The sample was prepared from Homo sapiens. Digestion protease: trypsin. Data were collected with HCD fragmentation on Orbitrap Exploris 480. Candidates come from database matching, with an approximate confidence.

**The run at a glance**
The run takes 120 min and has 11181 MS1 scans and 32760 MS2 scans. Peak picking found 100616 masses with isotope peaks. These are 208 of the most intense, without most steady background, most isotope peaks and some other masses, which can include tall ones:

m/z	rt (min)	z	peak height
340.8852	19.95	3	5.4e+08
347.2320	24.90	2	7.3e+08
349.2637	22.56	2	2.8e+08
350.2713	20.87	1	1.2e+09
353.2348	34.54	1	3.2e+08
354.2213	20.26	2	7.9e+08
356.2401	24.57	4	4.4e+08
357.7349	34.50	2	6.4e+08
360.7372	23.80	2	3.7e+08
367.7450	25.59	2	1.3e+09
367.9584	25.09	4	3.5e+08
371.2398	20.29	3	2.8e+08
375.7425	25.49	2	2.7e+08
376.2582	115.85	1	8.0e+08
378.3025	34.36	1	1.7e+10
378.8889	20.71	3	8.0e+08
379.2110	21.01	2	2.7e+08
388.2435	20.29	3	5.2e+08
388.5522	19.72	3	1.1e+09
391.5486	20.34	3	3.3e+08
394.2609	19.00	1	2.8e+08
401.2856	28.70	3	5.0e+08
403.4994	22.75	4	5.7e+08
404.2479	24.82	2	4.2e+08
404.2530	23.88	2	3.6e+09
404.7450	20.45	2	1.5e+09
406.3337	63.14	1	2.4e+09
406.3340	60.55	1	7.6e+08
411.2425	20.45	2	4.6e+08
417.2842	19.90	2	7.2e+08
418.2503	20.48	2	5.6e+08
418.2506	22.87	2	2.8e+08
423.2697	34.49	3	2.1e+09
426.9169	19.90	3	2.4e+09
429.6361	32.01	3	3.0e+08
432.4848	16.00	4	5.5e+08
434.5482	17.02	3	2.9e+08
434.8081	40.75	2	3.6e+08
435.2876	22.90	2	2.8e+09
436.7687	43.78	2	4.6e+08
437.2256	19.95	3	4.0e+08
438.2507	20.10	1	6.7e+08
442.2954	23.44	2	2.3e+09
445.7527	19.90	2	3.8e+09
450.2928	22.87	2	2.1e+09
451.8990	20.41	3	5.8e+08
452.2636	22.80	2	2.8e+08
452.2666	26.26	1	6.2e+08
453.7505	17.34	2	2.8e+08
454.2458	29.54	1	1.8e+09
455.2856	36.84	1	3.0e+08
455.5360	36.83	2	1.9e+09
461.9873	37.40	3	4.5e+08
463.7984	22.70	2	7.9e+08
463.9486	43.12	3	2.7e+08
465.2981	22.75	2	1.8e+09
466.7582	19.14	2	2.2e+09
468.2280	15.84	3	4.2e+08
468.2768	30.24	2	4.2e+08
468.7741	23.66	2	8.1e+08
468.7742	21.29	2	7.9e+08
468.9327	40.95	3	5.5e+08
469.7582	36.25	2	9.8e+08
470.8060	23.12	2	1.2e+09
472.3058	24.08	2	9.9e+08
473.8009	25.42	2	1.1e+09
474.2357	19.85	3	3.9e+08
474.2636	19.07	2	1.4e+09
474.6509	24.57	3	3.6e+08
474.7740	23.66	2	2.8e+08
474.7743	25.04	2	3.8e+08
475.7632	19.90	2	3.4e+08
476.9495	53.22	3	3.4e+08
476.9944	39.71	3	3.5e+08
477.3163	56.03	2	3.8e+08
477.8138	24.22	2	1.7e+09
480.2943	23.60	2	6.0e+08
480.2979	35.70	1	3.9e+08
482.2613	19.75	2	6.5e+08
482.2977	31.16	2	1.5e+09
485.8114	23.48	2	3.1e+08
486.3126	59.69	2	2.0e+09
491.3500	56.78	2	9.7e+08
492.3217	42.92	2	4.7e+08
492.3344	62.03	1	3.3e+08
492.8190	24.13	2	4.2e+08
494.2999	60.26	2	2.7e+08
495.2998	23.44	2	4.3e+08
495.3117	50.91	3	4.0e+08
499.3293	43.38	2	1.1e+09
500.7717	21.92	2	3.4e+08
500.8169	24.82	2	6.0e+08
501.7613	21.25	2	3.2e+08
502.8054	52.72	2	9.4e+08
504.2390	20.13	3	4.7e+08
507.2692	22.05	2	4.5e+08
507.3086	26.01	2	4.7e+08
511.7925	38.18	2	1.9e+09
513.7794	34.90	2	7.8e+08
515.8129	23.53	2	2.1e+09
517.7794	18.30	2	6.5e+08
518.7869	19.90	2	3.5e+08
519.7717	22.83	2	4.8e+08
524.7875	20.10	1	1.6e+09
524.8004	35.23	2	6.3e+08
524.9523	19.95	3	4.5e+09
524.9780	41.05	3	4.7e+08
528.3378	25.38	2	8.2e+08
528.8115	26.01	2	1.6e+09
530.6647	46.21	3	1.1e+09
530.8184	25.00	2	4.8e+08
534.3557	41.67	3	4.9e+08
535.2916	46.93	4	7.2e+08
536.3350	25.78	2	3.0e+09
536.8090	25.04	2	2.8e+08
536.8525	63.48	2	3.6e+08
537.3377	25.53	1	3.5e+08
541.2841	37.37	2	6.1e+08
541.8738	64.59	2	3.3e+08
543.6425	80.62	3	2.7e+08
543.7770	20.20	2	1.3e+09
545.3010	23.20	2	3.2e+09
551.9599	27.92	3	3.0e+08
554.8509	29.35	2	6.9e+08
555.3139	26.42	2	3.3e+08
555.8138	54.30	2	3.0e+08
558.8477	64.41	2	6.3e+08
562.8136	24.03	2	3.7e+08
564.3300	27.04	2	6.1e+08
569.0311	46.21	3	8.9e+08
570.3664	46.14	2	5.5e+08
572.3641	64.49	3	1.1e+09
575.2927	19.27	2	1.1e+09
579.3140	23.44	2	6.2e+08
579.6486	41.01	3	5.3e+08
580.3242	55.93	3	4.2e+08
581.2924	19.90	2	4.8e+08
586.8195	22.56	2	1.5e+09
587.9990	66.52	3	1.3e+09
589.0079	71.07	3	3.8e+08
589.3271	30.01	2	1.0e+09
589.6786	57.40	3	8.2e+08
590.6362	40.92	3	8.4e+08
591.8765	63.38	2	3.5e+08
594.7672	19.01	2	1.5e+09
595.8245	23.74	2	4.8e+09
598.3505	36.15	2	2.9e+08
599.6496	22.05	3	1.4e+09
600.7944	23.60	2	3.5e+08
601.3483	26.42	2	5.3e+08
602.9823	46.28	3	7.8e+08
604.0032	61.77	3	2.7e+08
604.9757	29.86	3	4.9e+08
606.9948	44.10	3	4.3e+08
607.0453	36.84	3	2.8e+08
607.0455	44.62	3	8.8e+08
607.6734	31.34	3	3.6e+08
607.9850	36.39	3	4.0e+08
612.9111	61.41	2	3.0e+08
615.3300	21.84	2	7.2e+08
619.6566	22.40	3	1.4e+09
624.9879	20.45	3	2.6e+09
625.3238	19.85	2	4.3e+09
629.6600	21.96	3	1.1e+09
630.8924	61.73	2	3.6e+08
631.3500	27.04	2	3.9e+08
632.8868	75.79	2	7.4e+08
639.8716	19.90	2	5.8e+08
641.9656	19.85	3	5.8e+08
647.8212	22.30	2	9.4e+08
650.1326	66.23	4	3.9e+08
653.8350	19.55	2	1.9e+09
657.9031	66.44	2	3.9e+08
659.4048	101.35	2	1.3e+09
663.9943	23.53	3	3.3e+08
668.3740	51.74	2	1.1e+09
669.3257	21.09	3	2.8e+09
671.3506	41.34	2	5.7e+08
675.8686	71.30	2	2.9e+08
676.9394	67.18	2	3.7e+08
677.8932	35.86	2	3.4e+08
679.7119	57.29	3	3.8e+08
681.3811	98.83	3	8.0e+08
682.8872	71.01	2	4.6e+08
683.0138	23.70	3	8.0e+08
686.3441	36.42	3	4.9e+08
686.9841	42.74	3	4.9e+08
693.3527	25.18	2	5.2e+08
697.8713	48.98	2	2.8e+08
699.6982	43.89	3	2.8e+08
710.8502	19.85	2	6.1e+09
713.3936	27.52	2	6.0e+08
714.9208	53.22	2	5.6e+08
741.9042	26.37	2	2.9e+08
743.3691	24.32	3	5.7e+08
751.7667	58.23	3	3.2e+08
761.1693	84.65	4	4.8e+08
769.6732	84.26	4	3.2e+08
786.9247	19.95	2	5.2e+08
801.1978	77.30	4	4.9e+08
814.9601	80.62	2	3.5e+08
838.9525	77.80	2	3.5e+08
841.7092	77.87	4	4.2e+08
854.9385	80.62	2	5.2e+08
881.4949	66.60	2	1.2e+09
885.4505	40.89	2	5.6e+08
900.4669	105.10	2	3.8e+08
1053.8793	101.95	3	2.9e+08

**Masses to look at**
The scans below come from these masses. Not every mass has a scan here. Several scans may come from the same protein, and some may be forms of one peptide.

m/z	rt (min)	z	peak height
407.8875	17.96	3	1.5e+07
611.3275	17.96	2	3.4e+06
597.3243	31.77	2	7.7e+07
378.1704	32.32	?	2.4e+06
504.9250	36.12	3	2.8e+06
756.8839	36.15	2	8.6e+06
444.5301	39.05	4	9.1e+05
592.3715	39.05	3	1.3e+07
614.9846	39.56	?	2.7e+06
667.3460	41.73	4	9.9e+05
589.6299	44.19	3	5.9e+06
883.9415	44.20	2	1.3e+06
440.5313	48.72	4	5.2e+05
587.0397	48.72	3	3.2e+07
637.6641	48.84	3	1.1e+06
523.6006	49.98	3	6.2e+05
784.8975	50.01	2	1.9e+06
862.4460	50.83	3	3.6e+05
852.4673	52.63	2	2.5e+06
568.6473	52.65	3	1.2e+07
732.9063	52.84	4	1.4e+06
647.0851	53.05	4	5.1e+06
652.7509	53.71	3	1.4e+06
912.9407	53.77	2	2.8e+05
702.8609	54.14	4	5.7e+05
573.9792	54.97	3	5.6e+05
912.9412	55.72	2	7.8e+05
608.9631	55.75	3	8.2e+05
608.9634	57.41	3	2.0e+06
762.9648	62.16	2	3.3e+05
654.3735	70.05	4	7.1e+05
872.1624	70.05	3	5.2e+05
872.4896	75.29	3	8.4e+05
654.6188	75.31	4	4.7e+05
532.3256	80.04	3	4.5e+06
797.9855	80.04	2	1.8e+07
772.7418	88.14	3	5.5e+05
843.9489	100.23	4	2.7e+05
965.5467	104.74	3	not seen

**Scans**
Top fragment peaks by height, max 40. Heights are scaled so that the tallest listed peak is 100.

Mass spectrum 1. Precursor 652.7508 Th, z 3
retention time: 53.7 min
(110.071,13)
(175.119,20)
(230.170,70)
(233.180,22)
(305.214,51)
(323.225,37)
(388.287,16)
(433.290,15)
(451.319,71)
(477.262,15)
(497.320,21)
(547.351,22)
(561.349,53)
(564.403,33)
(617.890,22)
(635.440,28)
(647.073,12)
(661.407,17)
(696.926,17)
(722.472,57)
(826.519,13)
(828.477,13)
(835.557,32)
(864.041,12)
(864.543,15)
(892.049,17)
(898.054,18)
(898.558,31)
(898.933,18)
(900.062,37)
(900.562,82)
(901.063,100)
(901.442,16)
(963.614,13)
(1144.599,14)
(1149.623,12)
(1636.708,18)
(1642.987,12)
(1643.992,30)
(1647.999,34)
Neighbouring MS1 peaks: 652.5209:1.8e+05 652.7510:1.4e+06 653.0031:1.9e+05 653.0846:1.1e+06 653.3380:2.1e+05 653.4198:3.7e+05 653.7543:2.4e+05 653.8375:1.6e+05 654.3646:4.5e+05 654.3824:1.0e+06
Peptide: (+304.21)-K(+304.21)QQQLSALK(+304.21)
How sure: 99%
Other candidates: none
Fragment assignments:
| m/z | ion |
|---|---|
| 451.319 | y_1 |
| 722.472 | y_4 |
| 561.349 | b_4++ |
| 305.214 | intact tag |
| 564.403 | y_2 |
| 835.557 | y_5 |
| 635.440 | y_3 |
| 617.890 | b_5++ |
| 497.320 | b_3++ |
| 661.407 | b_6++ |
| 696.926 | b_7++ |
| 433.290 | b_2++ |
| 963.614 | y_6 |
| 647.073 | parent-NH3+++ |

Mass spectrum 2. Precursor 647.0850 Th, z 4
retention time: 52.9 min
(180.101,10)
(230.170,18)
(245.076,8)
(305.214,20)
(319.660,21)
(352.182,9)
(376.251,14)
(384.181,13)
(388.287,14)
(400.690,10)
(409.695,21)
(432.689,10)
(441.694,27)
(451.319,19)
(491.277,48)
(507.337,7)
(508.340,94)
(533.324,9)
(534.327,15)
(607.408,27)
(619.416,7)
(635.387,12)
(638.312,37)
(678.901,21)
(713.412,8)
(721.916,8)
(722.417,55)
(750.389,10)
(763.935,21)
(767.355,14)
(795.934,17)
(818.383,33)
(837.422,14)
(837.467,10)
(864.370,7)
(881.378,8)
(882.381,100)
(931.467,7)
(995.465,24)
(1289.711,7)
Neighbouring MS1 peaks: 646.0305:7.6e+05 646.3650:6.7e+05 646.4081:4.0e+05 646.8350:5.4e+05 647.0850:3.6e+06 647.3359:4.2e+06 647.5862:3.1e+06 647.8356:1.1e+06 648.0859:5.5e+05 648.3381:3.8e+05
Peptide: (+304.21)-ADM(+15.99)EDLM(+15.99)SSK(+304.21)DDVGK(+304.21)
How sure: 99%
Other candidates: none
Fragment assignments:
| m/z | ion |
|---|---|
| 882.381 | b_5 |
| 508.340 | y_2 |
| 722.417 | y_8++ |
| 491.277 | b_2 |
| 638.312 | b_3 |
| 818.383 | b_5-CH4SO |
| 607.408 | y_3 |
| 995.465 | b_6 |
| 763.935 | y_9-CH4SO++ |
| 678.901 | y_7++ |
| 305.214 | intact tag |
| 451.319 | y_1 |
| 795.934 | y_9++ |
| 376.251 | b_1 |
| 767.355 | b_4 |
| 635.387 | y_6++ |
| 750.389 | int SK(+304.21)DD |
| 837.467 | y_5 |
| 713.412 | y_8-H2O++ |
| 245.076 | int ED |
| 864.370 | b_5-H2O |
| 931.467 | b_6-CH4SO |

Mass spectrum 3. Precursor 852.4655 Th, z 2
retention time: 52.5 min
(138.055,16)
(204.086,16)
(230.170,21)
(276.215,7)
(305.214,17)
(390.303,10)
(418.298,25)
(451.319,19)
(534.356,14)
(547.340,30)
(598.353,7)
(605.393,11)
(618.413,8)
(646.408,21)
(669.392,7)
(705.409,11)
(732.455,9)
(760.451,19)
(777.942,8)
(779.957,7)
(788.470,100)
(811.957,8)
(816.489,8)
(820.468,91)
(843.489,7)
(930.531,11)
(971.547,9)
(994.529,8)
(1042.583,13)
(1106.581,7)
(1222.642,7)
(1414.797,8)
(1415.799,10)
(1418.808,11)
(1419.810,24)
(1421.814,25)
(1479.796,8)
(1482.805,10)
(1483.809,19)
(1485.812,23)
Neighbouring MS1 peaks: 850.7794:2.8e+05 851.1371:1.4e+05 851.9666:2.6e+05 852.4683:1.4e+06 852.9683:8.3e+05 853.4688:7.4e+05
Peptide: (+304.21)-LEVNM(+15.99)QAM(+15.99)K(+304.21)
How sure: 99%
Other candidates: none
Fragment assignments:
| m/z | ion |
|---|---|
| 820.468 | parent-CH4SO++ |
| 547.340 | b_2 |
| 418.298 | b_1 |
| 646.408 | b_3 |
| 760.451 | b_4 |
| 451.319 | y_1 |
| 305.214 | intact tag |
| 534.356 | y_2-CH4SO |
| 1042.583 | b_7-CH4SO |
| 605.393 | y_3-CH4SO |
| 390.303 | a_1 |
| 732.455 | a_4 |
| 971.547 | b_6-CH4SO |
| 994.529 | y_6-CH4SO |
| 618.413 | a_3 |
| 843.489 | b_5-CH4SO |
| 1106.581 | b_7 |
| 1222.642 | y_8-CH4SO |
| 598.353 | y_2 |
| 669.392 | y_3 |

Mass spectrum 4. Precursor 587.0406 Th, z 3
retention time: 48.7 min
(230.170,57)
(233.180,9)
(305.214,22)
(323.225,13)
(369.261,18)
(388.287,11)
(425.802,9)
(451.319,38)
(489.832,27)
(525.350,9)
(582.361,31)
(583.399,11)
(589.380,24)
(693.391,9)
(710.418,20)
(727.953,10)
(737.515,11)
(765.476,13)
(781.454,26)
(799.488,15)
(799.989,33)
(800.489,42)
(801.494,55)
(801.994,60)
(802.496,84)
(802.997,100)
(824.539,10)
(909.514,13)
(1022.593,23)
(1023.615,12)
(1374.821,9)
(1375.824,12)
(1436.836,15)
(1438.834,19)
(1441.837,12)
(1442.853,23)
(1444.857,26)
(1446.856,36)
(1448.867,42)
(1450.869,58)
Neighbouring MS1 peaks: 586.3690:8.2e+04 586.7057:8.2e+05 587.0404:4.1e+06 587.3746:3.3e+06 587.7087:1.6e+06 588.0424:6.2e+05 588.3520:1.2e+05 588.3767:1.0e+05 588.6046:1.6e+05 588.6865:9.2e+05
Peptide: (+304.21)-K(+304.21)LQAQMK(+304.21)
How sure: 99%
Other candidates: none
Fragment assignments:
| m/z | ion |
|---|---|
| 451.319 | y_1 |
| 582.361 | y_2 |
| 489.832 | b_3++ |
| 781.454 | y_4 |
| 589.380 | b_5++ |
| 1022.593 | y_6 |
| 305.214 | intact tag |
| 710.418 | y_3 |
| 369.261 | b_1++ |
| 909.514 | y_5 |
| 737.515 | b_1 |
| 425.802 | b_2++ |
| 525.350 | b_4++ |
| 693.391 | y_3-NH3 |

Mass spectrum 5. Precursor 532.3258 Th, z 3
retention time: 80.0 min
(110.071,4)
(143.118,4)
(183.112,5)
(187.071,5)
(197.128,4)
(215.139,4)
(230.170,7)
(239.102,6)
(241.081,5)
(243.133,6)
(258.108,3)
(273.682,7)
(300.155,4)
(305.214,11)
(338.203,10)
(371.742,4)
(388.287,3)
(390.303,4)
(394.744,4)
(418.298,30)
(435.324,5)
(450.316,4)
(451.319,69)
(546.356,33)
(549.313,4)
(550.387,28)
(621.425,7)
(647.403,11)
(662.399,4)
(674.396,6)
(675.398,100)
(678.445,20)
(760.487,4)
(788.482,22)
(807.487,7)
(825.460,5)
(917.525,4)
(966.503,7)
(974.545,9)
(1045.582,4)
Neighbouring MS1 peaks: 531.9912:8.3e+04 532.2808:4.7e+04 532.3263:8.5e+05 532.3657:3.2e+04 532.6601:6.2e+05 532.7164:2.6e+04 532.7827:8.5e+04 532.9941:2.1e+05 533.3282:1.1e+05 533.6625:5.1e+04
Peptide: (+304.21)-LQELEGAVK(+304.21)
How sure: 99%
Other candidates: none
Fragment assignments:
| m/z | ion |
|---|---|
| 675.398 | b_3 |
| 451.319 | y_1 |
| 546.356 | b_2 |
| 418.298 | b_1 |
| 550.387 | y_2 |
| 788.482 | b_4 |
| 678.445 | y_4 |
| 305.214 | intact tag |
| 647.403 | a_3 |
| 974.545 | b_6 |
| 807.487 | y_5 |
| 621.425 | y_3 |
| 243.133 | int EL |
| 187.071 | int EG |
| 1045.582 | b_7 |
| 917.525 | b_5 |
| 390.303 | a_1 |
| 760.487 | a_4 |
| 215.139 | int EL-CO |
| 300.155 | int LEG |
| 258.108 | int QE |

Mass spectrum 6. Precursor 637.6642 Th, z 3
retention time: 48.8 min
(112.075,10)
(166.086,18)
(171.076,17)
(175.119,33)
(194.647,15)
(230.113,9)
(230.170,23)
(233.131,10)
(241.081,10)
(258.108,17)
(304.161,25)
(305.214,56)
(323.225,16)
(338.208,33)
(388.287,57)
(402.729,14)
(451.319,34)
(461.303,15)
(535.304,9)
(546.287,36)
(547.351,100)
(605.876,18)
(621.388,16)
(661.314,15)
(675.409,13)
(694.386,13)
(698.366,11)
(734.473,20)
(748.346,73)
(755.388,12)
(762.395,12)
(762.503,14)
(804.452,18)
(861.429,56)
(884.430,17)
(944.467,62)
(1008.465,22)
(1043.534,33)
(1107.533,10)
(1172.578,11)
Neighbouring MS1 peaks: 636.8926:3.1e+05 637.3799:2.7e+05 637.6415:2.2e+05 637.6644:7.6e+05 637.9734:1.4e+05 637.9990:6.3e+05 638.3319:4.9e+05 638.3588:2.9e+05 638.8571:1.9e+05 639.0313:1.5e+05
Peptide: NK(+304.21)QEVM(+15.99)ISDLEER
How sure: 99%
Other candidates: none
Fragment assignments:
| m/z | ion |
|---|---|
| 547.351 | b_2 |
| 748.346 | y_6 |
| 944.467 | y_8-CH4SO |
| 305.214 | intact tag |
| 861.429 | y_7 |
| 546.287 | y_4 |
| 1043.534 | y_9-CH4SO |
| 175.119 | y_1 |
| 338.208 | b_3++ |
| 304.161 | y_2 |
| 1008.465 | y_8 |
| 804.452 | b_4 |
| 258.108 | int QE |
| 661.314 | y_5 |
| 402.729 | b_4++ |
| 675.409 | b_3 |
| 1172.578 | y_10-CH4SO |
| 1107.533 | y_9 |
| 230.113 | int QE-CO |

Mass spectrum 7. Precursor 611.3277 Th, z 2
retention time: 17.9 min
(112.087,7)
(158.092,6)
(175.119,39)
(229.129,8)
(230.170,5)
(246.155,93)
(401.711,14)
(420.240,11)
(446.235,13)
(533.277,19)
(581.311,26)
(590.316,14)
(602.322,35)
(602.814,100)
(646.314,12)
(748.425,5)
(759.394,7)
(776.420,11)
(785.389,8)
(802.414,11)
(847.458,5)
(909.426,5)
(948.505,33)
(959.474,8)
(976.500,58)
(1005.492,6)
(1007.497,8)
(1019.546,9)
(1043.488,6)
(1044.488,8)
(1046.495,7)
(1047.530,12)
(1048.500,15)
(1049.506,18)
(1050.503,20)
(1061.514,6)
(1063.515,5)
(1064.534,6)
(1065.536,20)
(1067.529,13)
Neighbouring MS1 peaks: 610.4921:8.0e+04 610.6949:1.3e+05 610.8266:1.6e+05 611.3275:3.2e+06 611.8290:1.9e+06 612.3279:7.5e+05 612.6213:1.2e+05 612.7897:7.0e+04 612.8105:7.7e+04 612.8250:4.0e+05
Peptide: (+304.21)-DRAEAEAR
How sure: 99%
Other candidates: none
Fragment assignments:
| m/z | ion |
|---|---|
| 602.814 | parent-NH3++ |
| 246.155 | y_2 |
| 976.500 | b_6 |
| 175.119 | y_1 |
| 602.322 | parent-H2O++ |
| 948.505 | a_6 |
| 401.711 | y_7++ |
| 446.235 | y_4 |
| 646.314 | y_6 |
| 1047.530 | b_7 |
| 420.240 | b_1 |
| 802.414 | y_7 |
| 776.420 | b_4 |
| 1019.546 | a_7 |
| 785.389 | y_7-NH3 |
| 959.474 | b_6-NH3 |
| 229.129 | y_2-NH3 |
| 759.394 | b_4-NH3 |
| 112.087 | immonium R-NH3 |
| 158.092 | y_1-NH3 |
| 748.425 | a_4 |
| 847.458 | b_5 |

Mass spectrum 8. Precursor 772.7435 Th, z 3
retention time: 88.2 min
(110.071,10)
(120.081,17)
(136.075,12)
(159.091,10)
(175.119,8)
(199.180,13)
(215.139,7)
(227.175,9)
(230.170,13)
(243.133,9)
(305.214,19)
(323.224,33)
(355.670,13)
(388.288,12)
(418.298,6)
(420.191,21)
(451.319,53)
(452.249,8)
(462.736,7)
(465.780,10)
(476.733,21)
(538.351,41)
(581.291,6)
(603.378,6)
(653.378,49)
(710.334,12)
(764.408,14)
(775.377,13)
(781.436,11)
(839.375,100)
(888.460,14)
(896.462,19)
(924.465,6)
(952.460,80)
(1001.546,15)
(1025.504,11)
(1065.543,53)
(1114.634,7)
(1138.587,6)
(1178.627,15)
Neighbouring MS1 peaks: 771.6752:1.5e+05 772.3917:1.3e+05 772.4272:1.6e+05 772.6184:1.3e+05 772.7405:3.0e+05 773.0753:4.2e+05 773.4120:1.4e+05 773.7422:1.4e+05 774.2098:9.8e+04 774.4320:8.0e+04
Peptide: (+304.21)-M(+15.99)EEEILLLEDQN(+0.98)SK(+304.21)
How sure: 99%
Other candidates: none
Fragment assignments:
| m/z | ion |
|---|---|
| 839.375 | b_4 |
| 952.460 | b_5 |
| 451.319 | y_1 |
| 1065.543 | b_6 |
| 653.378 | y_3 |
| 538.351 | y_2 |
| 896.462 | y_5 |
| 305.214 | intact tag |
| 1178.627 | b_7 |
| 1001.546 | b_6-CH4SO |
| 888.460 | b_5-CH4SO |
| 764.408 | y_4-NH3 |
| 775.377 | b_4-CH4SO |
| 199.180 | int IL-CO |
| 710.334 | b_3 |
| 1025.504 | y_6 |
| 781.436 | y_4 |
| 227.175 | int IL |
| 243.133 | int EI |
| 452.249 | b_1 |
| 215.139 | int EI-CO |
| 1114.634 | b_7-CH4SO |
| 581.291 | b_2 |
| 1138.587 | y_7 |
| 924.465 | a_5 |

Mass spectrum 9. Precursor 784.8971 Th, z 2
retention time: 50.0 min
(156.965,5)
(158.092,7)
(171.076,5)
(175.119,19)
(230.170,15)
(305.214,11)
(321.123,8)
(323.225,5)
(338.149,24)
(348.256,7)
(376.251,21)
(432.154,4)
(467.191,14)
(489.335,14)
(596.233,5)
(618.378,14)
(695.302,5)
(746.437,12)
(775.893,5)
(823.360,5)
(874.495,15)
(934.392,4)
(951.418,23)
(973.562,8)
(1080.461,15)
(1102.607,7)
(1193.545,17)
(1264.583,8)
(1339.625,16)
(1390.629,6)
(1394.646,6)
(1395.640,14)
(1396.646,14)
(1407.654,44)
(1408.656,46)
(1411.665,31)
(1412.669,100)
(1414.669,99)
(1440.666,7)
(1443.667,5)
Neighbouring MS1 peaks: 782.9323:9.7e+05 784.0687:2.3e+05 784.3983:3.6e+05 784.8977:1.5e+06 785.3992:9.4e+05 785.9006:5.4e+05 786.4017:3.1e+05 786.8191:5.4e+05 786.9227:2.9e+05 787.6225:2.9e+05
Peptide: (+304.21)-ALEQQVEEM(+31.99)R
How sure: 90%
Other candidates: none
Fragment assignments:
| m/z | ion |
|---|---|
| 338.149 | y_2 |
| 951.418 | y_7 |
| 376.251 | b_1 |
| 175.119 | y_1 |
| 1193.545 | y_9 |
| 874.495 | b_5 |
| 1080.461 | y_8 |
| 618.378 | b_3 |
| 489.335 | b_2 |
| 467.191 | y_3 |
| 746.437 | b_4 |
| 305.214 | intact tag |
| 973.562 | b_6 |
| 321.123 | y_2-NH3 |
| 158.092 | y_1-NH3 |
| 1102.607 | b_7 |
| 348.256 | a_1 |
| 823.360 | y_6 |
| 695.302 | y_5 |
| 596.233 | y_4 |
| 775.893 | parent-H2O++ |
| 934.392 | y_7-NH3 |

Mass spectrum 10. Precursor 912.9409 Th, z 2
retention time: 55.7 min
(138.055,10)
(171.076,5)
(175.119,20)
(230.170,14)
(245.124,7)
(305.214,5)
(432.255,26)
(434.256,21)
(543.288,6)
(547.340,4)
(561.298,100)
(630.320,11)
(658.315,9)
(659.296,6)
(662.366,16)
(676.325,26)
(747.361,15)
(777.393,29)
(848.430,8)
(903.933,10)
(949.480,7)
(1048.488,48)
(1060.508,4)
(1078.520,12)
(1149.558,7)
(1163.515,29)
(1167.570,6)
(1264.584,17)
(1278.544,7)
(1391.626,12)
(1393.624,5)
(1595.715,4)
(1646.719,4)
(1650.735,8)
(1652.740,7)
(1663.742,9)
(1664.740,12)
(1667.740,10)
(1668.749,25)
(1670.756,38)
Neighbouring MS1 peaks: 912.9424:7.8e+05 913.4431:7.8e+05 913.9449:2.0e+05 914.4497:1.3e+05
Peptide: (+304.21)-ELDDATEAN(+0.98)EGLSR
How sure: 99%
Other candidates: none
Fragment assignments:
| m/z | ion |
|---|---|
| 561.298 | y_5 |
| 1048.488 | y_10 |
| 777.393 | b_4 |
| 1163.515 | y_11 |
| 432.255 | y_4 |
| 676.325 | y_6 |
| 434.256 | b_1 |
| 175.119 | y_1 |
| 1264.584 | b_9 |
| 662.366 | b_3 |
| 747.361 | y_7 |
| 1078.520 | b_7 |
| 1391.626 | y_13 |
| 903.933 | parent-H2O++ |
| 658.315 | y_6-H2O |
| 848.430 | b_5 |
| 245.124 | y_2-NH3 |
| 1149.558 | b_8 |
| 1278.544 | y_12 |
| 949.480 | b_6 |
| 543.288 | y_5-H2O |
| 659.296 | y_6-NH3 |
| 1393.624 | b_10 |
| 305.214 | intact tag |
| 547.340 | b_2 |
| 1060.508 | b_7-H2O |

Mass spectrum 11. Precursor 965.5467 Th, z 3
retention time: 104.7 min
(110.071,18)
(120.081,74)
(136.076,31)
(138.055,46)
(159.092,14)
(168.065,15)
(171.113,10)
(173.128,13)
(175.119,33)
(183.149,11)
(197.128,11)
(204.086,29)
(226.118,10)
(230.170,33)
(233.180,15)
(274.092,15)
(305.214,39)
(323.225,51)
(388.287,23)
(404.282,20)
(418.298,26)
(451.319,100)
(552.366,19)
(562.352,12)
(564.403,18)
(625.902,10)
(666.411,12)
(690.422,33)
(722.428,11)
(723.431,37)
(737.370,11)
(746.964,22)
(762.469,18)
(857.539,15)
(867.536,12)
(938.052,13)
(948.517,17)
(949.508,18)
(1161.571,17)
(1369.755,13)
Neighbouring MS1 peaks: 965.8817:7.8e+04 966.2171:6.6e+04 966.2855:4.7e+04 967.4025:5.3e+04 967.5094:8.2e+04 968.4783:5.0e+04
Peptide: (+304.21)-LK(+304.21)SLEAEILQLQEELASSER
How sure: 90%
Other candidates: none
Fragment assignments:
| m/z | ion |
|---|---|
| 305.214 | intact tag |
| 175.119 | y_1 |
| 690.422 | b_7++ |
| 418.298 | b_1 |
| 746.964 | b_8++ |
| 1161.571 | y_10 |
| 867.536 | b_10++ |
| 625.902 | b_6++ |

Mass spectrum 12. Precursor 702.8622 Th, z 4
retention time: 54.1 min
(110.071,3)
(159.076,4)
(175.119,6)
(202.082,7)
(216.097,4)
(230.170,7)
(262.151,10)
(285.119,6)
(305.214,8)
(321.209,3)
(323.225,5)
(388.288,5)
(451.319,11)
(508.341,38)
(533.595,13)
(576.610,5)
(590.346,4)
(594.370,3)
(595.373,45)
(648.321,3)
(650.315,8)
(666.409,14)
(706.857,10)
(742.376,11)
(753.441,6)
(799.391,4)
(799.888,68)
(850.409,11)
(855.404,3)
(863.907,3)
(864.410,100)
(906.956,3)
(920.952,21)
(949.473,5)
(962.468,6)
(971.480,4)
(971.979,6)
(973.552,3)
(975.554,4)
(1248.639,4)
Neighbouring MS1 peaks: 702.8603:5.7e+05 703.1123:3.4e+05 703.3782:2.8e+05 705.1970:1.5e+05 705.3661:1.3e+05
Peptide: (+304.21)-HAEQERDELADEITNSASGK(+304.21)
How sure: 99%
Other candidates: none
Fragment assignments:
| m/z | ion |
|---|---|
| 864.410 | b_12++ |
| 799.888 | b_11++ |
| 595.373 | y_3 |
| 508.341 | y_2 |
| 920.952 | b_13++ |
| 666.409 | y_4 |
| 533.595 | b_11+++ |
| 451.319 | y_1 |
| 742.376 | b_10++ |
| 706.857 | b_9++ |
| 305.214 | intact tag |
| 650.315 | b_8++ |
| 202.082 | int NS |
| 962.468 | b_14-H2O++ |
| 753.441 | y_5 |
| 971.979 | b_14++ 13C |
| 576.610 | b_12+++ |
| 159.076 | int SA |
| 971.480 | b_14++ |
| 216.097 | int TN |
| 855.404 | b_12-H2O++ |
| 110.071 | immonium H |

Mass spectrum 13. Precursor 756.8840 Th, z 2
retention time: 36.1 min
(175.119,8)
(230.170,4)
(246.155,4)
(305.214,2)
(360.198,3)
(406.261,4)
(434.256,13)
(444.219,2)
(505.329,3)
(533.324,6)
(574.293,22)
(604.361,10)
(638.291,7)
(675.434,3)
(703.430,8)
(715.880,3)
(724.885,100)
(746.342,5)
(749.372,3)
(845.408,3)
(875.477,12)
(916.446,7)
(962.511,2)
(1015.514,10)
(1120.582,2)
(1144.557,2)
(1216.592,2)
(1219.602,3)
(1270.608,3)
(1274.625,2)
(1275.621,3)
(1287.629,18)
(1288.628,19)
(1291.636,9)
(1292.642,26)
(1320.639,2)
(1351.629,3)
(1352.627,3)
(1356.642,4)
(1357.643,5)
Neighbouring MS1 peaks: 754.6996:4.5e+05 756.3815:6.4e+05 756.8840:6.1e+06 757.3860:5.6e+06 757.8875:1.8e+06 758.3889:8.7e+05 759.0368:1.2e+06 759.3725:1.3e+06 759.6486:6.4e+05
Peptide: (+304.21)-EVAVGDSTGM(+15.99)AR
How sure: 99%
Other candidates: none
Fragment assignments:
| m/z | ion |
|---|---|
| 724.885 | parent-CH4SO++ |
| 574.293 | y_6-CH4SO |
| 434.256 | b_1 |
| 875.477 | b_6 |
| 1015.514 | y_11-CH4SO |
| 604.361 | b_3 |
| 175.119 | y_1 |
| 703.430 | b_4 |
| 916.446 | y_10-CH4SO |
| 638.291 | y_6 |
| 533.324 | b_2 |
| 746.342 | y_8-CH4SO |
| 246.155 | y_2 |
| 406.261 | a_1 |
| 675.434 | a_4 |
| 845.408 | y_9-CH4SO |
| 505.329 | a_2 |
| 1320.639 | b_11-H2O |
| 1120.582 | b_9 |
| 962.511 | b_7 |
| 305.214 | intact tag |

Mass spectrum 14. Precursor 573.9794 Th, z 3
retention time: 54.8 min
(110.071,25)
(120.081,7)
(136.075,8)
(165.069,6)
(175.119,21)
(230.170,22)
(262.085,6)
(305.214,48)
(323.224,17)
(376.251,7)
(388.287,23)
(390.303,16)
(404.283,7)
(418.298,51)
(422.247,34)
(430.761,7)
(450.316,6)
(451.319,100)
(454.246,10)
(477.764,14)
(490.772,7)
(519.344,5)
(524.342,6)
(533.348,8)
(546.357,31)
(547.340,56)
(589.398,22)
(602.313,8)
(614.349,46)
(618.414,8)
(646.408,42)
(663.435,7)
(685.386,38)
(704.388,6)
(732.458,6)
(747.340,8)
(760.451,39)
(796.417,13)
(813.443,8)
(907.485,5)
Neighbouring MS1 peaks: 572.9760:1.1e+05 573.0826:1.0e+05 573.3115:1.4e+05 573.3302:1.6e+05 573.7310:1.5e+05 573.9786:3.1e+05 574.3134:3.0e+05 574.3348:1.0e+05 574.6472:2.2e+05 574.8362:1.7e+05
Relative to scan 3, this peptide measures about 16.00 Da heavier. Recurring here: scan 3's b_1, b_2, b_3, b_4 and y_1. Moved by the same mass: scan 3's y_2 to 614.349, y_3 to 685.386.
Peptide: (+304.21)-LEVNM(+15.99)QAM(+31.99)K(+304.21)
How sure: 90%
Other candidates: none
Fragment assignments:
| m/z | ion |
|---|---|
| 451.319 | y_1 |
| 547.340 | b_2 |
| 418.298 | b_1 |
| 305.214 | intact tag |
| 614.349 | y_2 |
| 646.408 | b_3 |
| 760.451 | b_4 |
| 685.386 | y_3 |
| 390.303 | a_1 |
| 796.417 | y_4-NH3 |
| 618.414 | a_3 |
| 813.443 | y_4 |
| 732.458 | a_4 |
| 262.085 | int NM(+15.99) |
| 519.344 | a_2 |
| 907.485 | b_5 |

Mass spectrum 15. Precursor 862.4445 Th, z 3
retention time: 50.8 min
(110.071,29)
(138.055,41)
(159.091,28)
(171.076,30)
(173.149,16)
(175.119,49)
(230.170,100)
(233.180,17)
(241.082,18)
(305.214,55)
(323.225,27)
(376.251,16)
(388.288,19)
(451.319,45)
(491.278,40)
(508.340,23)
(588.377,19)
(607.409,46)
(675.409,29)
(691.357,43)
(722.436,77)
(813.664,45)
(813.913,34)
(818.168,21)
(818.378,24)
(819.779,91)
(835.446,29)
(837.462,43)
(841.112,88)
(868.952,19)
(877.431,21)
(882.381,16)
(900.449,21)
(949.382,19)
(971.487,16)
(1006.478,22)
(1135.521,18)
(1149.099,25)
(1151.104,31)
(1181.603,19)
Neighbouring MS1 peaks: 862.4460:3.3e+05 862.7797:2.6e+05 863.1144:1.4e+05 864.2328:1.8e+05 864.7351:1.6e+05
Same neutral mass as scan 2, in a different charge state, but 2 min earlier. Shared peaks include scan 2's b_1, b_2, b_5, y_1, y_2, y_3 and y_5.
Peptide: (+304.21)-ADM(+15.99)EDLM(+15.99)SSK(+304.21)DDVGK(+304.21)
How sure: 99%
Other candidates: none
Fragment assignments:
| m/z | ion |
|---|---|
| 841.112 | parent-CH4SO+++ |
| 722.436 | y_4 |
| 305.214 | intact tag |
| 607.409 | y_3 |
| 451.319 | y_1 |
| 837.462 | y_5 |
| 491.278 | b_2 |
| 818.378 | b_5-CH4SO |
| 508.340 | y_2 |
| 376.251 | b_1 |
| 882.381 | b_5 |

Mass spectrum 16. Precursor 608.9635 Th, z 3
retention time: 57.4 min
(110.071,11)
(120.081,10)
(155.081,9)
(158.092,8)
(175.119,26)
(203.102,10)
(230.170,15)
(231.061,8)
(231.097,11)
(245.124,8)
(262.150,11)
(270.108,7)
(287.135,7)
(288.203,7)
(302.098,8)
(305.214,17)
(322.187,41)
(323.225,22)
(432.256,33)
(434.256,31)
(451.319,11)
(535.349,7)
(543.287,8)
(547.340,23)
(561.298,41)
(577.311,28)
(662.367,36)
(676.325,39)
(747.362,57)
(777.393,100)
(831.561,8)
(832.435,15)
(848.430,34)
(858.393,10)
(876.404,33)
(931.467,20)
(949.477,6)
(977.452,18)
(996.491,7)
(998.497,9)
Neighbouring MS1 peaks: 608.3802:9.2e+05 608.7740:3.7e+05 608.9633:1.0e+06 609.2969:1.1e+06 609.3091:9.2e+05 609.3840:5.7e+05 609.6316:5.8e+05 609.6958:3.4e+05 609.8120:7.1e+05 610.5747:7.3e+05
Same neutral mass as scan 10, at another charge, but 2 min later. The peaks in common include scan 10's b_4, b_5, b_6, y_1, y_4, y_5, y_6 and y_7.
Peptide: (+304.21)-ELDDATEAN(+0.98)EGLSR
How sure: 99%
Other candidates: none
Fragment assignments:
| m/z | ion |
|---|---|
| 777.393 | b_4 |
| 747.362 | y_7 |
| 561.298 | y_5 |
| 676.325 | y_6 |
| 662.367 | b_3 |
| 848.430 | b_5 |
| 432.256 | y_4 |
| 876.404 | y_8 |
| 434.256 | b_1 |
| 175.119 | y_1 |
| 547.340 | b_2 |
| 931.467 | b_6-H2O |
| 977.452 | y_9 |
| 305.214 | intact tag |
| 262.150 | y_2 |
| 231.097 | int TE |
| 858.393 | y_8-H2O |
| 203.102 | int TE-CO |
| 245.124 | y_2-NH3 |
| 302.098 | int DDA |
| 543.287 | y_5-H2O |
| 158.092 | y_1-NH3 |
| 231.061 | int DD |
| 949.477 | b_6 |

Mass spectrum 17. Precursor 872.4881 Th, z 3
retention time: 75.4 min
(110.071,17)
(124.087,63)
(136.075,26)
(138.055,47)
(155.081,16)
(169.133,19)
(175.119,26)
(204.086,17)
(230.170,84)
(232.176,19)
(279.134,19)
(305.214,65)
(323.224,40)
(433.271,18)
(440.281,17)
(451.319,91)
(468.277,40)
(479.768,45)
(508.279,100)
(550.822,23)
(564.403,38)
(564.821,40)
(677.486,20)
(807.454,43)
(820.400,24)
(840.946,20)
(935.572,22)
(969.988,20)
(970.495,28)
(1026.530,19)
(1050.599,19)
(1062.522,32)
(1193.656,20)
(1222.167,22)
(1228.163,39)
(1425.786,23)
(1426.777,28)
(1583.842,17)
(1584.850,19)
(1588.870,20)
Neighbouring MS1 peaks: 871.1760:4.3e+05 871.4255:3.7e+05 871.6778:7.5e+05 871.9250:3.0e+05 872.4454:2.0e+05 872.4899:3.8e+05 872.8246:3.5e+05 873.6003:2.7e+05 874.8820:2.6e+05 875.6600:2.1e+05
Peptide: (+304.21)-QEEELQ(+0.98)AK(+304.21)DEELLK(+304.21)
How sure: 98%
Other candidates: none
Fragment assignments:
| m/z | ion |
|---|---|
| 451.319 | y_1 |
| 305.214 | intact tag |
| 564.403 | y_2 |
| 1062.522 | b_6 |
| 970.495 | b_11++ 13C |
| 820.400 | b_4 |
| 935.572 | y_5 |
| 677.486 | y_3 |
| 840.946 | b_9++ |
| 969.988 | b_11++ |
| 1026.530 | b_12++ |
| 1050.599 | y_6 |
| 433.271 | b_1 |

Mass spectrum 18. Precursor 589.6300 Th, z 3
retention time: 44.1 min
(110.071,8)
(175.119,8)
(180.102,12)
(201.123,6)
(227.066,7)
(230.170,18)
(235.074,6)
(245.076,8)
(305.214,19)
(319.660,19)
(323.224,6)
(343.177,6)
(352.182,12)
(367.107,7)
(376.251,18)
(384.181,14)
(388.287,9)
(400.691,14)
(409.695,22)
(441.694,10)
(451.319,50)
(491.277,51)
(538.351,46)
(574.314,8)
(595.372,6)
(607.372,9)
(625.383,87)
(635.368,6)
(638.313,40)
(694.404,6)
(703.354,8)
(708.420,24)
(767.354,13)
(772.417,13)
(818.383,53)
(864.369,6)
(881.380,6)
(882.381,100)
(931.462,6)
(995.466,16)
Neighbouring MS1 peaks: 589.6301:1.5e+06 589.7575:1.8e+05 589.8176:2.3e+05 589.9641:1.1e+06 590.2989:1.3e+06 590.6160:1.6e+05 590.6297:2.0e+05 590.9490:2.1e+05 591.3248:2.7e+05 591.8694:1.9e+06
Compared with scan 2, this peptide measures about 818.44 Da lighter. Recurring here: scan 2's b_1, b_2, b_3, b_4, b_5, b_6 and y_1.
Peptide: (+304.21)-ADM(+15.99)EDLM(+15.99)SSK(+304.21)
How sure: 99%
Other candidates: none
Fragment assignments:
| m/z | ion |
|---|---|
| 882.381 | b_5 |
| 625.383 | y_3 |
| 818.383 | b_5-CH4SO |
| 491.277 | b_2 |
| 451.319 | y_1 |
| 538.351 | y_2 |
| 638.313 | b_3 |
| 708.420 | y_4-CH4SO |
| 305.214 | intact tag |
| 376.251 | b_1 |
| 995.466 | b_6 |
| 772.417 | y_4 |
| 767.354 | b_4 |
| 607.372 | y_3-H2O |
| 245.076 | int ED |
| 574.314 | b_3-CH4SO |
| 703.354 | b_4-CH4SO |
| 227.066 | int ED-H2O |
| 864.369 | b_5-H2O |
| 235.074 | int M(+15.99)S |
| 931.462 | b_6-CH4SO |

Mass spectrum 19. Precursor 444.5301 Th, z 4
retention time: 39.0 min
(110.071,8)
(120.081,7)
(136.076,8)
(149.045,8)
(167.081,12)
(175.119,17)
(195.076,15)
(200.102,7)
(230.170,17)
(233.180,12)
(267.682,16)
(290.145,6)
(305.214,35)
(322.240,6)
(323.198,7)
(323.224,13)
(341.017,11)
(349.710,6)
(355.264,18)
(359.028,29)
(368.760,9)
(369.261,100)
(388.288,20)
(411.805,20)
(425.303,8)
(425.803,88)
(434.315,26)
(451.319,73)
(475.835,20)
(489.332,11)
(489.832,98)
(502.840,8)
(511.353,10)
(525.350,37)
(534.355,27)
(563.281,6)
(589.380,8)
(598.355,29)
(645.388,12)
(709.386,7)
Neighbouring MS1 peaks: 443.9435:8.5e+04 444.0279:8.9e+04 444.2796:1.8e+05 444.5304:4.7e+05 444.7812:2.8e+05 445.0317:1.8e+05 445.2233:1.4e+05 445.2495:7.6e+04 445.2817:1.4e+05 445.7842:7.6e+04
Relative to scan 4, the neutral mass is about 15.99 Da heavier. The peaks in common include that scan's b_1++, b_2++, b_3++, b_4++, b_5++ and y_1. Shifted by that mass: scan 4's y_2 to 598.355.
Peptide: (+304.21)-K(+304.21)LQAQM(+15.99)K(+304.21)
How sure: 99%
Other candidates: none
Fragment assignments:
| m/z | ion |
|---|---|
| 369.261 | b_1++ |
| 489.832 | b_3++ |
| 425.803 | b_2++ |
| 451.319 | y_1 |
| 525.350 | b_4++ |
| 305.214 | intact tag |
| 598.355 | y_2 |
| 534.355 | y_2-CH4SO |
| 589.380 | b_5++ |
| 709.386 | y_3-NH3 |
| 200.102 | int QA |

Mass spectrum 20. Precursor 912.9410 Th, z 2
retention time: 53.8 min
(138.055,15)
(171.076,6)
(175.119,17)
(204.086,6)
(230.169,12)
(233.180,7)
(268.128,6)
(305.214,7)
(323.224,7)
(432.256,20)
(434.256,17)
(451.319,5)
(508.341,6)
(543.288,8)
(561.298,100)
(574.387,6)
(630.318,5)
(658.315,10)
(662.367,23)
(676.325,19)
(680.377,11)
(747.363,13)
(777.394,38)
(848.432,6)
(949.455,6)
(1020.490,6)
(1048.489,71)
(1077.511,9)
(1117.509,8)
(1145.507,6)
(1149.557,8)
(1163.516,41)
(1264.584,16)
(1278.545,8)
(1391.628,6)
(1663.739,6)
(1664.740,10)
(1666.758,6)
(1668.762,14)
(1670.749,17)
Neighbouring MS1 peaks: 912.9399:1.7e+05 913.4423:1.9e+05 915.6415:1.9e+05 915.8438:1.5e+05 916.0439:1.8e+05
The same precursor as scan 10, but 2 min earlier. Shared peaks include that scan's y_4, y_5, y_6, y_7, y_10, y_11, y_12 and y_13.
Peptide: (+304.21)-ELDDATEAN(+0.98)EGLSR
How sure: 99%
Other candidates: none
Fragment assignments:
| m/z | ion |
|---|---|
| 561.298 | y_5 |
| 1048.489 | y_10 |
| 1163.516 | y_11 |
| 777.394 | b_4 |
| 662.367 | b_3 |
| 432.256 | y_4 |
| 676.325 | y_6 |
| 434.256 | b_1 |
| 175.119 | y_1 |
| 1264.584 | b_9 |
| 747.363 | y_7 |
| 658.315 | y_6-H2O |
| 1149.557 | b_8 |
| 543.288 | y_5-H2O |
| 1278.545 | y_12 |
| 305.214 | intact tag |
| 1391.628 | y_13 |
| 848.432 | b_5 |
| 1145.507 | y_11-H2O |

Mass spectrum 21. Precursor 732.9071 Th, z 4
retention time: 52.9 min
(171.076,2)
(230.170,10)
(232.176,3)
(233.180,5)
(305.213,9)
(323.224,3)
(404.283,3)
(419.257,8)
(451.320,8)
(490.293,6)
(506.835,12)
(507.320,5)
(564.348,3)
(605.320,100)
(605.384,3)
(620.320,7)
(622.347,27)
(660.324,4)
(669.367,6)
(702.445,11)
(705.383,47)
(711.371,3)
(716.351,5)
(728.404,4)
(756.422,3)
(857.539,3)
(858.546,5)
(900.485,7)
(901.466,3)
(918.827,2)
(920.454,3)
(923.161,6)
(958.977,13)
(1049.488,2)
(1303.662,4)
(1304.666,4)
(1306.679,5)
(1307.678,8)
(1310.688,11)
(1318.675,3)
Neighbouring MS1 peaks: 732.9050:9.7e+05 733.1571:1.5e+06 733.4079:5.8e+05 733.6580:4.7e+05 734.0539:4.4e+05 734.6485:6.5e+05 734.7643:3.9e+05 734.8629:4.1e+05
Peptide: (+304.21)-VEEEEERNQILQN(+0.98)EK(+304.21)K(+304.21)
How sure: 98%
Other candidates: none
Fragment assignments:
| m/z | ion |
|---|---|
| 958.977 | b_13++ |
| 506.835 | y_3++ |
| 305.213 | intact tag |
| 419.257 | y_5+++ |
| 451.320 | y_1 |
| 660.324 | b_8++ |
| 728.404 | parent-H2O++++ |
| 901.466 | b_12++ |
| 756.422 | y_13+++ |
| 920.454 | b_5 |
| 404.283 | b_1 |
| 564.348 | y_4++ |
| 1049.488 | b_6 |

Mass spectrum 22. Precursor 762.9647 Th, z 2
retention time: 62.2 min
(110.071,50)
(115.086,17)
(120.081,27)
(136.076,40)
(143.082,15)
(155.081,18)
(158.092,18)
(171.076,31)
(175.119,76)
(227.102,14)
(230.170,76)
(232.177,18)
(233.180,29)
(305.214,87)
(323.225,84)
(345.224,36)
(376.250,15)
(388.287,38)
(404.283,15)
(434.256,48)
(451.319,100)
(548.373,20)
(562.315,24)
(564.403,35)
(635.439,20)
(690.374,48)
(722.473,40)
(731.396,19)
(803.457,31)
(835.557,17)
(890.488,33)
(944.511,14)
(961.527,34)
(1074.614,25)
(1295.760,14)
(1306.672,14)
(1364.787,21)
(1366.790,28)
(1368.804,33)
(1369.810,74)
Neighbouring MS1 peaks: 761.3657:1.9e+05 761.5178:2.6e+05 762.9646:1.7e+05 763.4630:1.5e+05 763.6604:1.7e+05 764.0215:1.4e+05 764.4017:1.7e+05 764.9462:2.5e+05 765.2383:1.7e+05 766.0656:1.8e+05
Compared with scan 1, this peptide measures about 431.32 Da lighter. Recurring here: that scan's y_1, y_2, y_3, y_4 and y_5.
Peptide: (+304.21)-Q(+0.98)QQLSALK(+304.21)
How sure: 98%
Other candidates: none
Fragment assignments:
| m/z | ion |
|---|---|
| 451.319 | y_1 |
| 305.214 | intact tag |
| 434.256 | b_1 |
| 690.374 | b_3 |
| 722.473 | y_4 |
| 564.403 | y_2 |
| 961.527 | b_6 |
| 890.488 | b_5 |
| 803.457 | b_4 |
| 1074.614 | b_7 |
| 562.315 | b_2 |
| 635.439 | y_3 |
| 835.557 | y_5 |

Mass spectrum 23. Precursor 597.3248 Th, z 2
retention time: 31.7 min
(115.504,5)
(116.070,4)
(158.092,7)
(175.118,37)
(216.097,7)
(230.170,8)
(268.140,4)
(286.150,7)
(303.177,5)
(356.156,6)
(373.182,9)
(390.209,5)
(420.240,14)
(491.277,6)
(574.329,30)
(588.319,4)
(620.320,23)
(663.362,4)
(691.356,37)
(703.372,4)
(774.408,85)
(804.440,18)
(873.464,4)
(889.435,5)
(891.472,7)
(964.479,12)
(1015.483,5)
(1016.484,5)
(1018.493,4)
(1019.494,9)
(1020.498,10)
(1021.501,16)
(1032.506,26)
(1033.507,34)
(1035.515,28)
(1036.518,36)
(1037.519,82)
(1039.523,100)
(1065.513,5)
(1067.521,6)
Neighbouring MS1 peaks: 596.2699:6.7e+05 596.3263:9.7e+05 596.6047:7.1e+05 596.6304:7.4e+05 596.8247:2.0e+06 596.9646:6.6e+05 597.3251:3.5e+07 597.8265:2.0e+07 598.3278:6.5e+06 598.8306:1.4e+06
Peptide: (+304.21)-DAEALSQR
How sure: 99%
Other candidates: none
Fragment assignments:
| m/z | ion |
|---|---|
| 774.408 | y_7 |
| 691.356 | b_4 |
| 175.118 | y_1 |
| 574.329 | y_5 |
| 620.320 | b_3 |
| 804.440 | b_5 |
| 420.240 | b_1 |
| 373.182 | y_3-NH3 |
| 216.097 | int SQ |
| 891.472 | b_6 |
| 158.092 | y_1-NH3 |
| 286.150 | y_2-NH3 |
| 491.277 | b_2 |
| 390.209 | y_3 |
| 303.177 | y_2 |
| 873.464 | b_6-H2O |
| 588.319 | parent-H2O++ |
| 703.372 | y_6 |
| 663.362 | a_4 |

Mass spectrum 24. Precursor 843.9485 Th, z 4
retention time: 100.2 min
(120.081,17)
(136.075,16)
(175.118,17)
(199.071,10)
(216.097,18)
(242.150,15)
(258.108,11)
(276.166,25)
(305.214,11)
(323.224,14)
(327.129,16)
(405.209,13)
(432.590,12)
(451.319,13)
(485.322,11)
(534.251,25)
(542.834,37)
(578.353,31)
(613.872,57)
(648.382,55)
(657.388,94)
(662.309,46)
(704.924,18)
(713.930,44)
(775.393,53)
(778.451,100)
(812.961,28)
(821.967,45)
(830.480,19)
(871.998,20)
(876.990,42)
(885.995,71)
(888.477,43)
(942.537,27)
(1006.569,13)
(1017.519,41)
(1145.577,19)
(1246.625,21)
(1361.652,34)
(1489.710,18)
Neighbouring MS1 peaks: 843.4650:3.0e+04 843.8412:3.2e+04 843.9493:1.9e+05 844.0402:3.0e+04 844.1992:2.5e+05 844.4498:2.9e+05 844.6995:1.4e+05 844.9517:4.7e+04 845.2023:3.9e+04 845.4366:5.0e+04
Peptide: no confident match

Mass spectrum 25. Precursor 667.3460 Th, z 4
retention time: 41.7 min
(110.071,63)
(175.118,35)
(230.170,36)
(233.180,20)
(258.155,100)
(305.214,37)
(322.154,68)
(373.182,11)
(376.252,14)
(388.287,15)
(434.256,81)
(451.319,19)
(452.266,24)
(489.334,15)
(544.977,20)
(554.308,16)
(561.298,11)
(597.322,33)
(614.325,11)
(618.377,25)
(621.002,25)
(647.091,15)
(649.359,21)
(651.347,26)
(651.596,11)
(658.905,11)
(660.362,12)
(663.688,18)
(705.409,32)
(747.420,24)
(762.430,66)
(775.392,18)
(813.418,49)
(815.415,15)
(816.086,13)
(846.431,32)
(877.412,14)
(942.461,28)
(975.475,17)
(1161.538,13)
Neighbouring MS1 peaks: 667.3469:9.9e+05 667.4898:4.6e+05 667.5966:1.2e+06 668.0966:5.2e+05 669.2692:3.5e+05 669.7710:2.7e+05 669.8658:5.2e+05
Peptide: (+304.21)-ALEEETK(+304.21)NHEAQIQDM(+15.99)R
How sure: 99%
Other candidates: none
Fragment assignments:
| m/z | ion |
|---|---|
| 258.155 | y_2-CH4SO |
| 322.154 | y_2 |
| 762.430 | b_8++ |
| 110.071 | immonium H |
| 813.418 | y_7-CH4SO |
| 305.214 | intact tag |
| 175.118 | y_1 |
| 597.322 | b_10+++ |
| 705.409 | b_7++ |
| 942.461 | y_8-CH4SO |
| 651.347 | parent-CH4SO++++ |
| 621.002 | b_11+++ |
| 618.377 | b_3 |
| 747.420 | b_4 |
| 663.688 | b_12+++ |
| 554.308 | b_9+++ |
| 489.334 | b_2 |
| 376.252 | b_1 |
| 877.412 | y_7 |
| 651.596 | parent-CH4SO++++ 13C |
| 614.325 | y_5-CH4SO |
| 373.182 | y_3-CH4SO |

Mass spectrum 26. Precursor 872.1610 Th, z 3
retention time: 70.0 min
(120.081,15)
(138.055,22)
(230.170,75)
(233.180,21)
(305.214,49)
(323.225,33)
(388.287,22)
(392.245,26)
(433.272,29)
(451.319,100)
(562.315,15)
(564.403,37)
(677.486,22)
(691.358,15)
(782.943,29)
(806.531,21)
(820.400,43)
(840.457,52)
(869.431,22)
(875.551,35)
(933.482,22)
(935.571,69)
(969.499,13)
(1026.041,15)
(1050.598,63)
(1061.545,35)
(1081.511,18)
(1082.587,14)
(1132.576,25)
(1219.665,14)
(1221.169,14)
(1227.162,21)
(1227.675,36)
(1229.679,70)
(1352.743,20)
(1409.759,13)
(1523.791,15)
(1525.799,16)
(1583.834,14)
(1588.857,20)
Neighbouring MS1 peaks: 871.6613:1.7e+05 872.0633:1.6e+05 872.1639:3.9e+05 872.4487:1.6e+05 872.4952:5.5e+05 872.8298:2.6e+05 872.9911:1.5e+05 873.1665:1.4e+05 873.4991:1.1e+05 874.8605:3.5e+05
Compared with scan 17, this peptide measures about 0.98 Da lighter. The peaks in common include that scan's b_1, b_4, y_1, y_2, y_3, y_5 and y_6. Shifted by that mass, divided by the ion's charge: that scan's b_6 to 1061.545, b_9++ to 840.457, b_11++ to 969.499, b_12++ to 1026.041.
Peptide: (+304.21)-QEEELQAK(+304.21)DEELLK(+304.21)
How sure: 99%
Other candidates: none
Fragment assignments:
| m/z | ion |
|---|---|
| 451.319 | y_1 |
| 935.571 | y_5 |
| 1050.598 | y_6 |
| 840.457 | b_9++ |
| 305.214 | intact tag |
| 820.400 | b_4 |
| 564.403 | y_2 |
| 1061.545 | b_6 |
| 433.272 | b_1 |
| 782.943 | b_8++ |
| 1132.576 | b_7 |
| 677.486 | y_3 |
| 933.482 | b_5 |
| 806.531 | y_4 |
| 562.315 | b_2 |
| 1026.041 | b_12++ |
| 691.358 | b_3 |
| 1082.587 | b_13++ |
| 969.499 | b_11++ |

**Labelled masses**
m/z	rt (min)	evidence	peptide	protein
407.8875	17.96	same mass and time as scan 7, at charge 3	(+304.21)-DRAEAEAR	MYH10 (or a close relative)
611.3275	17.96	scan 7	(+304.21)-DRAEAEAR	MYH10 (or a close relative)
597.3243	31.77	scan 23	(+304.21)-DAEALSQR	MYH10
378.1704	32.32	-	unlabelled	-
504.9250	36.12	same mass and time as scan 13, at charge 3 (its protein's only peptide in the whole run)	(+304.21)-EVAVGDSTGM(+15.99)AR	LOXL1 (rests on one peptide)
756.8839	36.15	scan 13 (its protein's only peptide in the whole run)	(+304.21)-EVAVGDSTGM(+15.99)AR	LOXL1 (rests on one peptide)
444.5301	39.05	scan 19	(+304.21)-K(+304.21)LQAQM(+15.99)K(+304.21)	MYH10 (or a close relative)
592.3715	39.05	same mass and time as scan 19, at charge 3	(+304.21)-K(+304.21)LQAQM(+15.99)K(+304.21)	MYH10 (or a close relative)
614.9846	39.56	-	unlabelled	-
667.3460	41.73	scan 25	(+304.21)-ALEEETK(+304.21)NHEAQIQDM(+15.99)R	MYH10
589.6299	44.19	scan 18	(+304.21)-ADM(+15.99)EDLM(+15.99)SSK(+304.21)	MYH10
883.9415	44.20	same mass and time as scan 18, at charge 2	(+304.21)-ADM(+15.99)EDLM(+15.99)SSK(+304.21)	MYH10
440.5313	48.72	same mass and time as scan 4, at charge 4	(+304.21)-K(+304.21)LQAQMK(+304.21)	MYH10 (or a close relative)
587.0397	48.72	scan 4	(+304.21)-K(+304.21)LQAQMK(+304.21)	MYH10 (or a close relative)
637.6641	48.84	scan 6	NK(+304.21)QEVM(+15.99)ISDLEER	MYH10
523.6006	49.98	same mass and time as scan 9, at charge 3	(+304.21)-ALEQQVEEM(+31.99)R	MYH10
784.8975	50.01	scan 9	(+304.21)-ALEQQVEEM(+31.99)R	MYH10
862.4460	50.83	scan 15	(+304.21)-ADM(+15.99)EDLM(+15.99)SSK(+304.21)DDVGK(+304.21)	MYH10
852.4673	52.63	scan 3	(+304.21)-LEVNM(+15.99)QAM(+15.99)K(+304.21)	MYH10
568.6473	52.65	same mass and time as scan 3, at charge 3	(+304.21)-LEVNM(+15.99)QAM(+15.99)K(+304.21)	MYH10
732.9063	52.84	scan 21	(+304.21)-VEEEEERNQILQN(+0.98)EK(+304.21)K(+304.21)	MYH10
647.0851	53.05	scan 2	(+304.21)-ADM(+15.99)EDLM(+15.99)SSK(+304.21)DDVGK(+304.21)	MYH10
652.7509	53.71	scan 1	(+304.21)-K(+304.21)QQQLSALK(+304.21)	MYH10
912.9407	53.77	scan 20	(+304.21)-ELDDATEAN(+0.98)EGLSR	MYH10
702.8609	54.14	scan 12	(+304.21)-HAEQERDELADEITNSASGK(+304.21)	MYH10
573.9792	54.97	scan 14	(+304.21)-LEVNM(+15.99)QAM(+31.99)K(+304.21)	MYH10
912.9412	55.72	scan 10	(+304.21)-ELDDATEAN(+0.98)EGLSR	MYH10
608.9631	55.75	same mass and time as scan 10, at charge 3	(+304.21)-ELDDATEAN(+0.98)EGLSR	MYH10
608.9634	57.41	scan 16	(+304.21)-ELDDATEAN(+0.98)EGLSR	MYH10
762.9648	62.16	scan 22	(+304.21)-Q(+0.98)QQLSALK(+304.21)	MYH10
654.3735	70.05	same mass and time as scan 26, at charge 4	(+304.21)-QEEELQAK(+304.21)DEELLK(+304.21)	MYH10
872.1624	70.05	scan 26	(+304.21)-QEEELQAK(+304.21)DEELLK(+304.21)	MYH10
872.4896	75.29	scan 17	(+304.21)-QEEELQ(+0.98)AK(+304.21)DEELLK(+304.21)	MYH10
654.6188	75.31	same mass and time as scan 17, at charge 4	(+304.21)-QEEELQ(+0.98)AK(+304.21)DEELLK(+304.21)	MYH10
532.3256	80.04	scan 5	(+304.21)-LQELEGAVK(+304.21)	MYH10
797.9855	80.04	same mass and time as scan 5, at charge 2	(+304.21)-LQELEGAVK(+304.21)	MYH10
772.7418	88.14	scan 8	(+304.21)-M(+15.99)EEEILLLEDQN(+0.98)SK(+304.21)	MYH10
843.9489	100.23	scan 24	unlabelled	-
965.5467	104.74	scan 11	(+304.21)-LK(+304.21)SLEAEILQLQEELASSER	MYH10

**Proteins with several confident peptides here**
- Scans 1, 2, 3, 4, 5, 6, 7, 8, 9, 10, 11, 12, 14, 15, 16, 17, 18, 19, 20, 21, 22, 23, 25 and 26: 18 peptides of Myosin-10 (MYH10, P35580). These scans cover residues 809-817, 850-863, 931-946, 983-996, 1030-1042, 1182-1198, 1400-1407, 1472-1479, 1511-1525, 1536-1545, 1565-1573, 1649-1655, 1682-1701, 1705-1724, 1801-1809 and 1906-1919 of its 1976 residues. 2 of the peptides could also come from a close relative.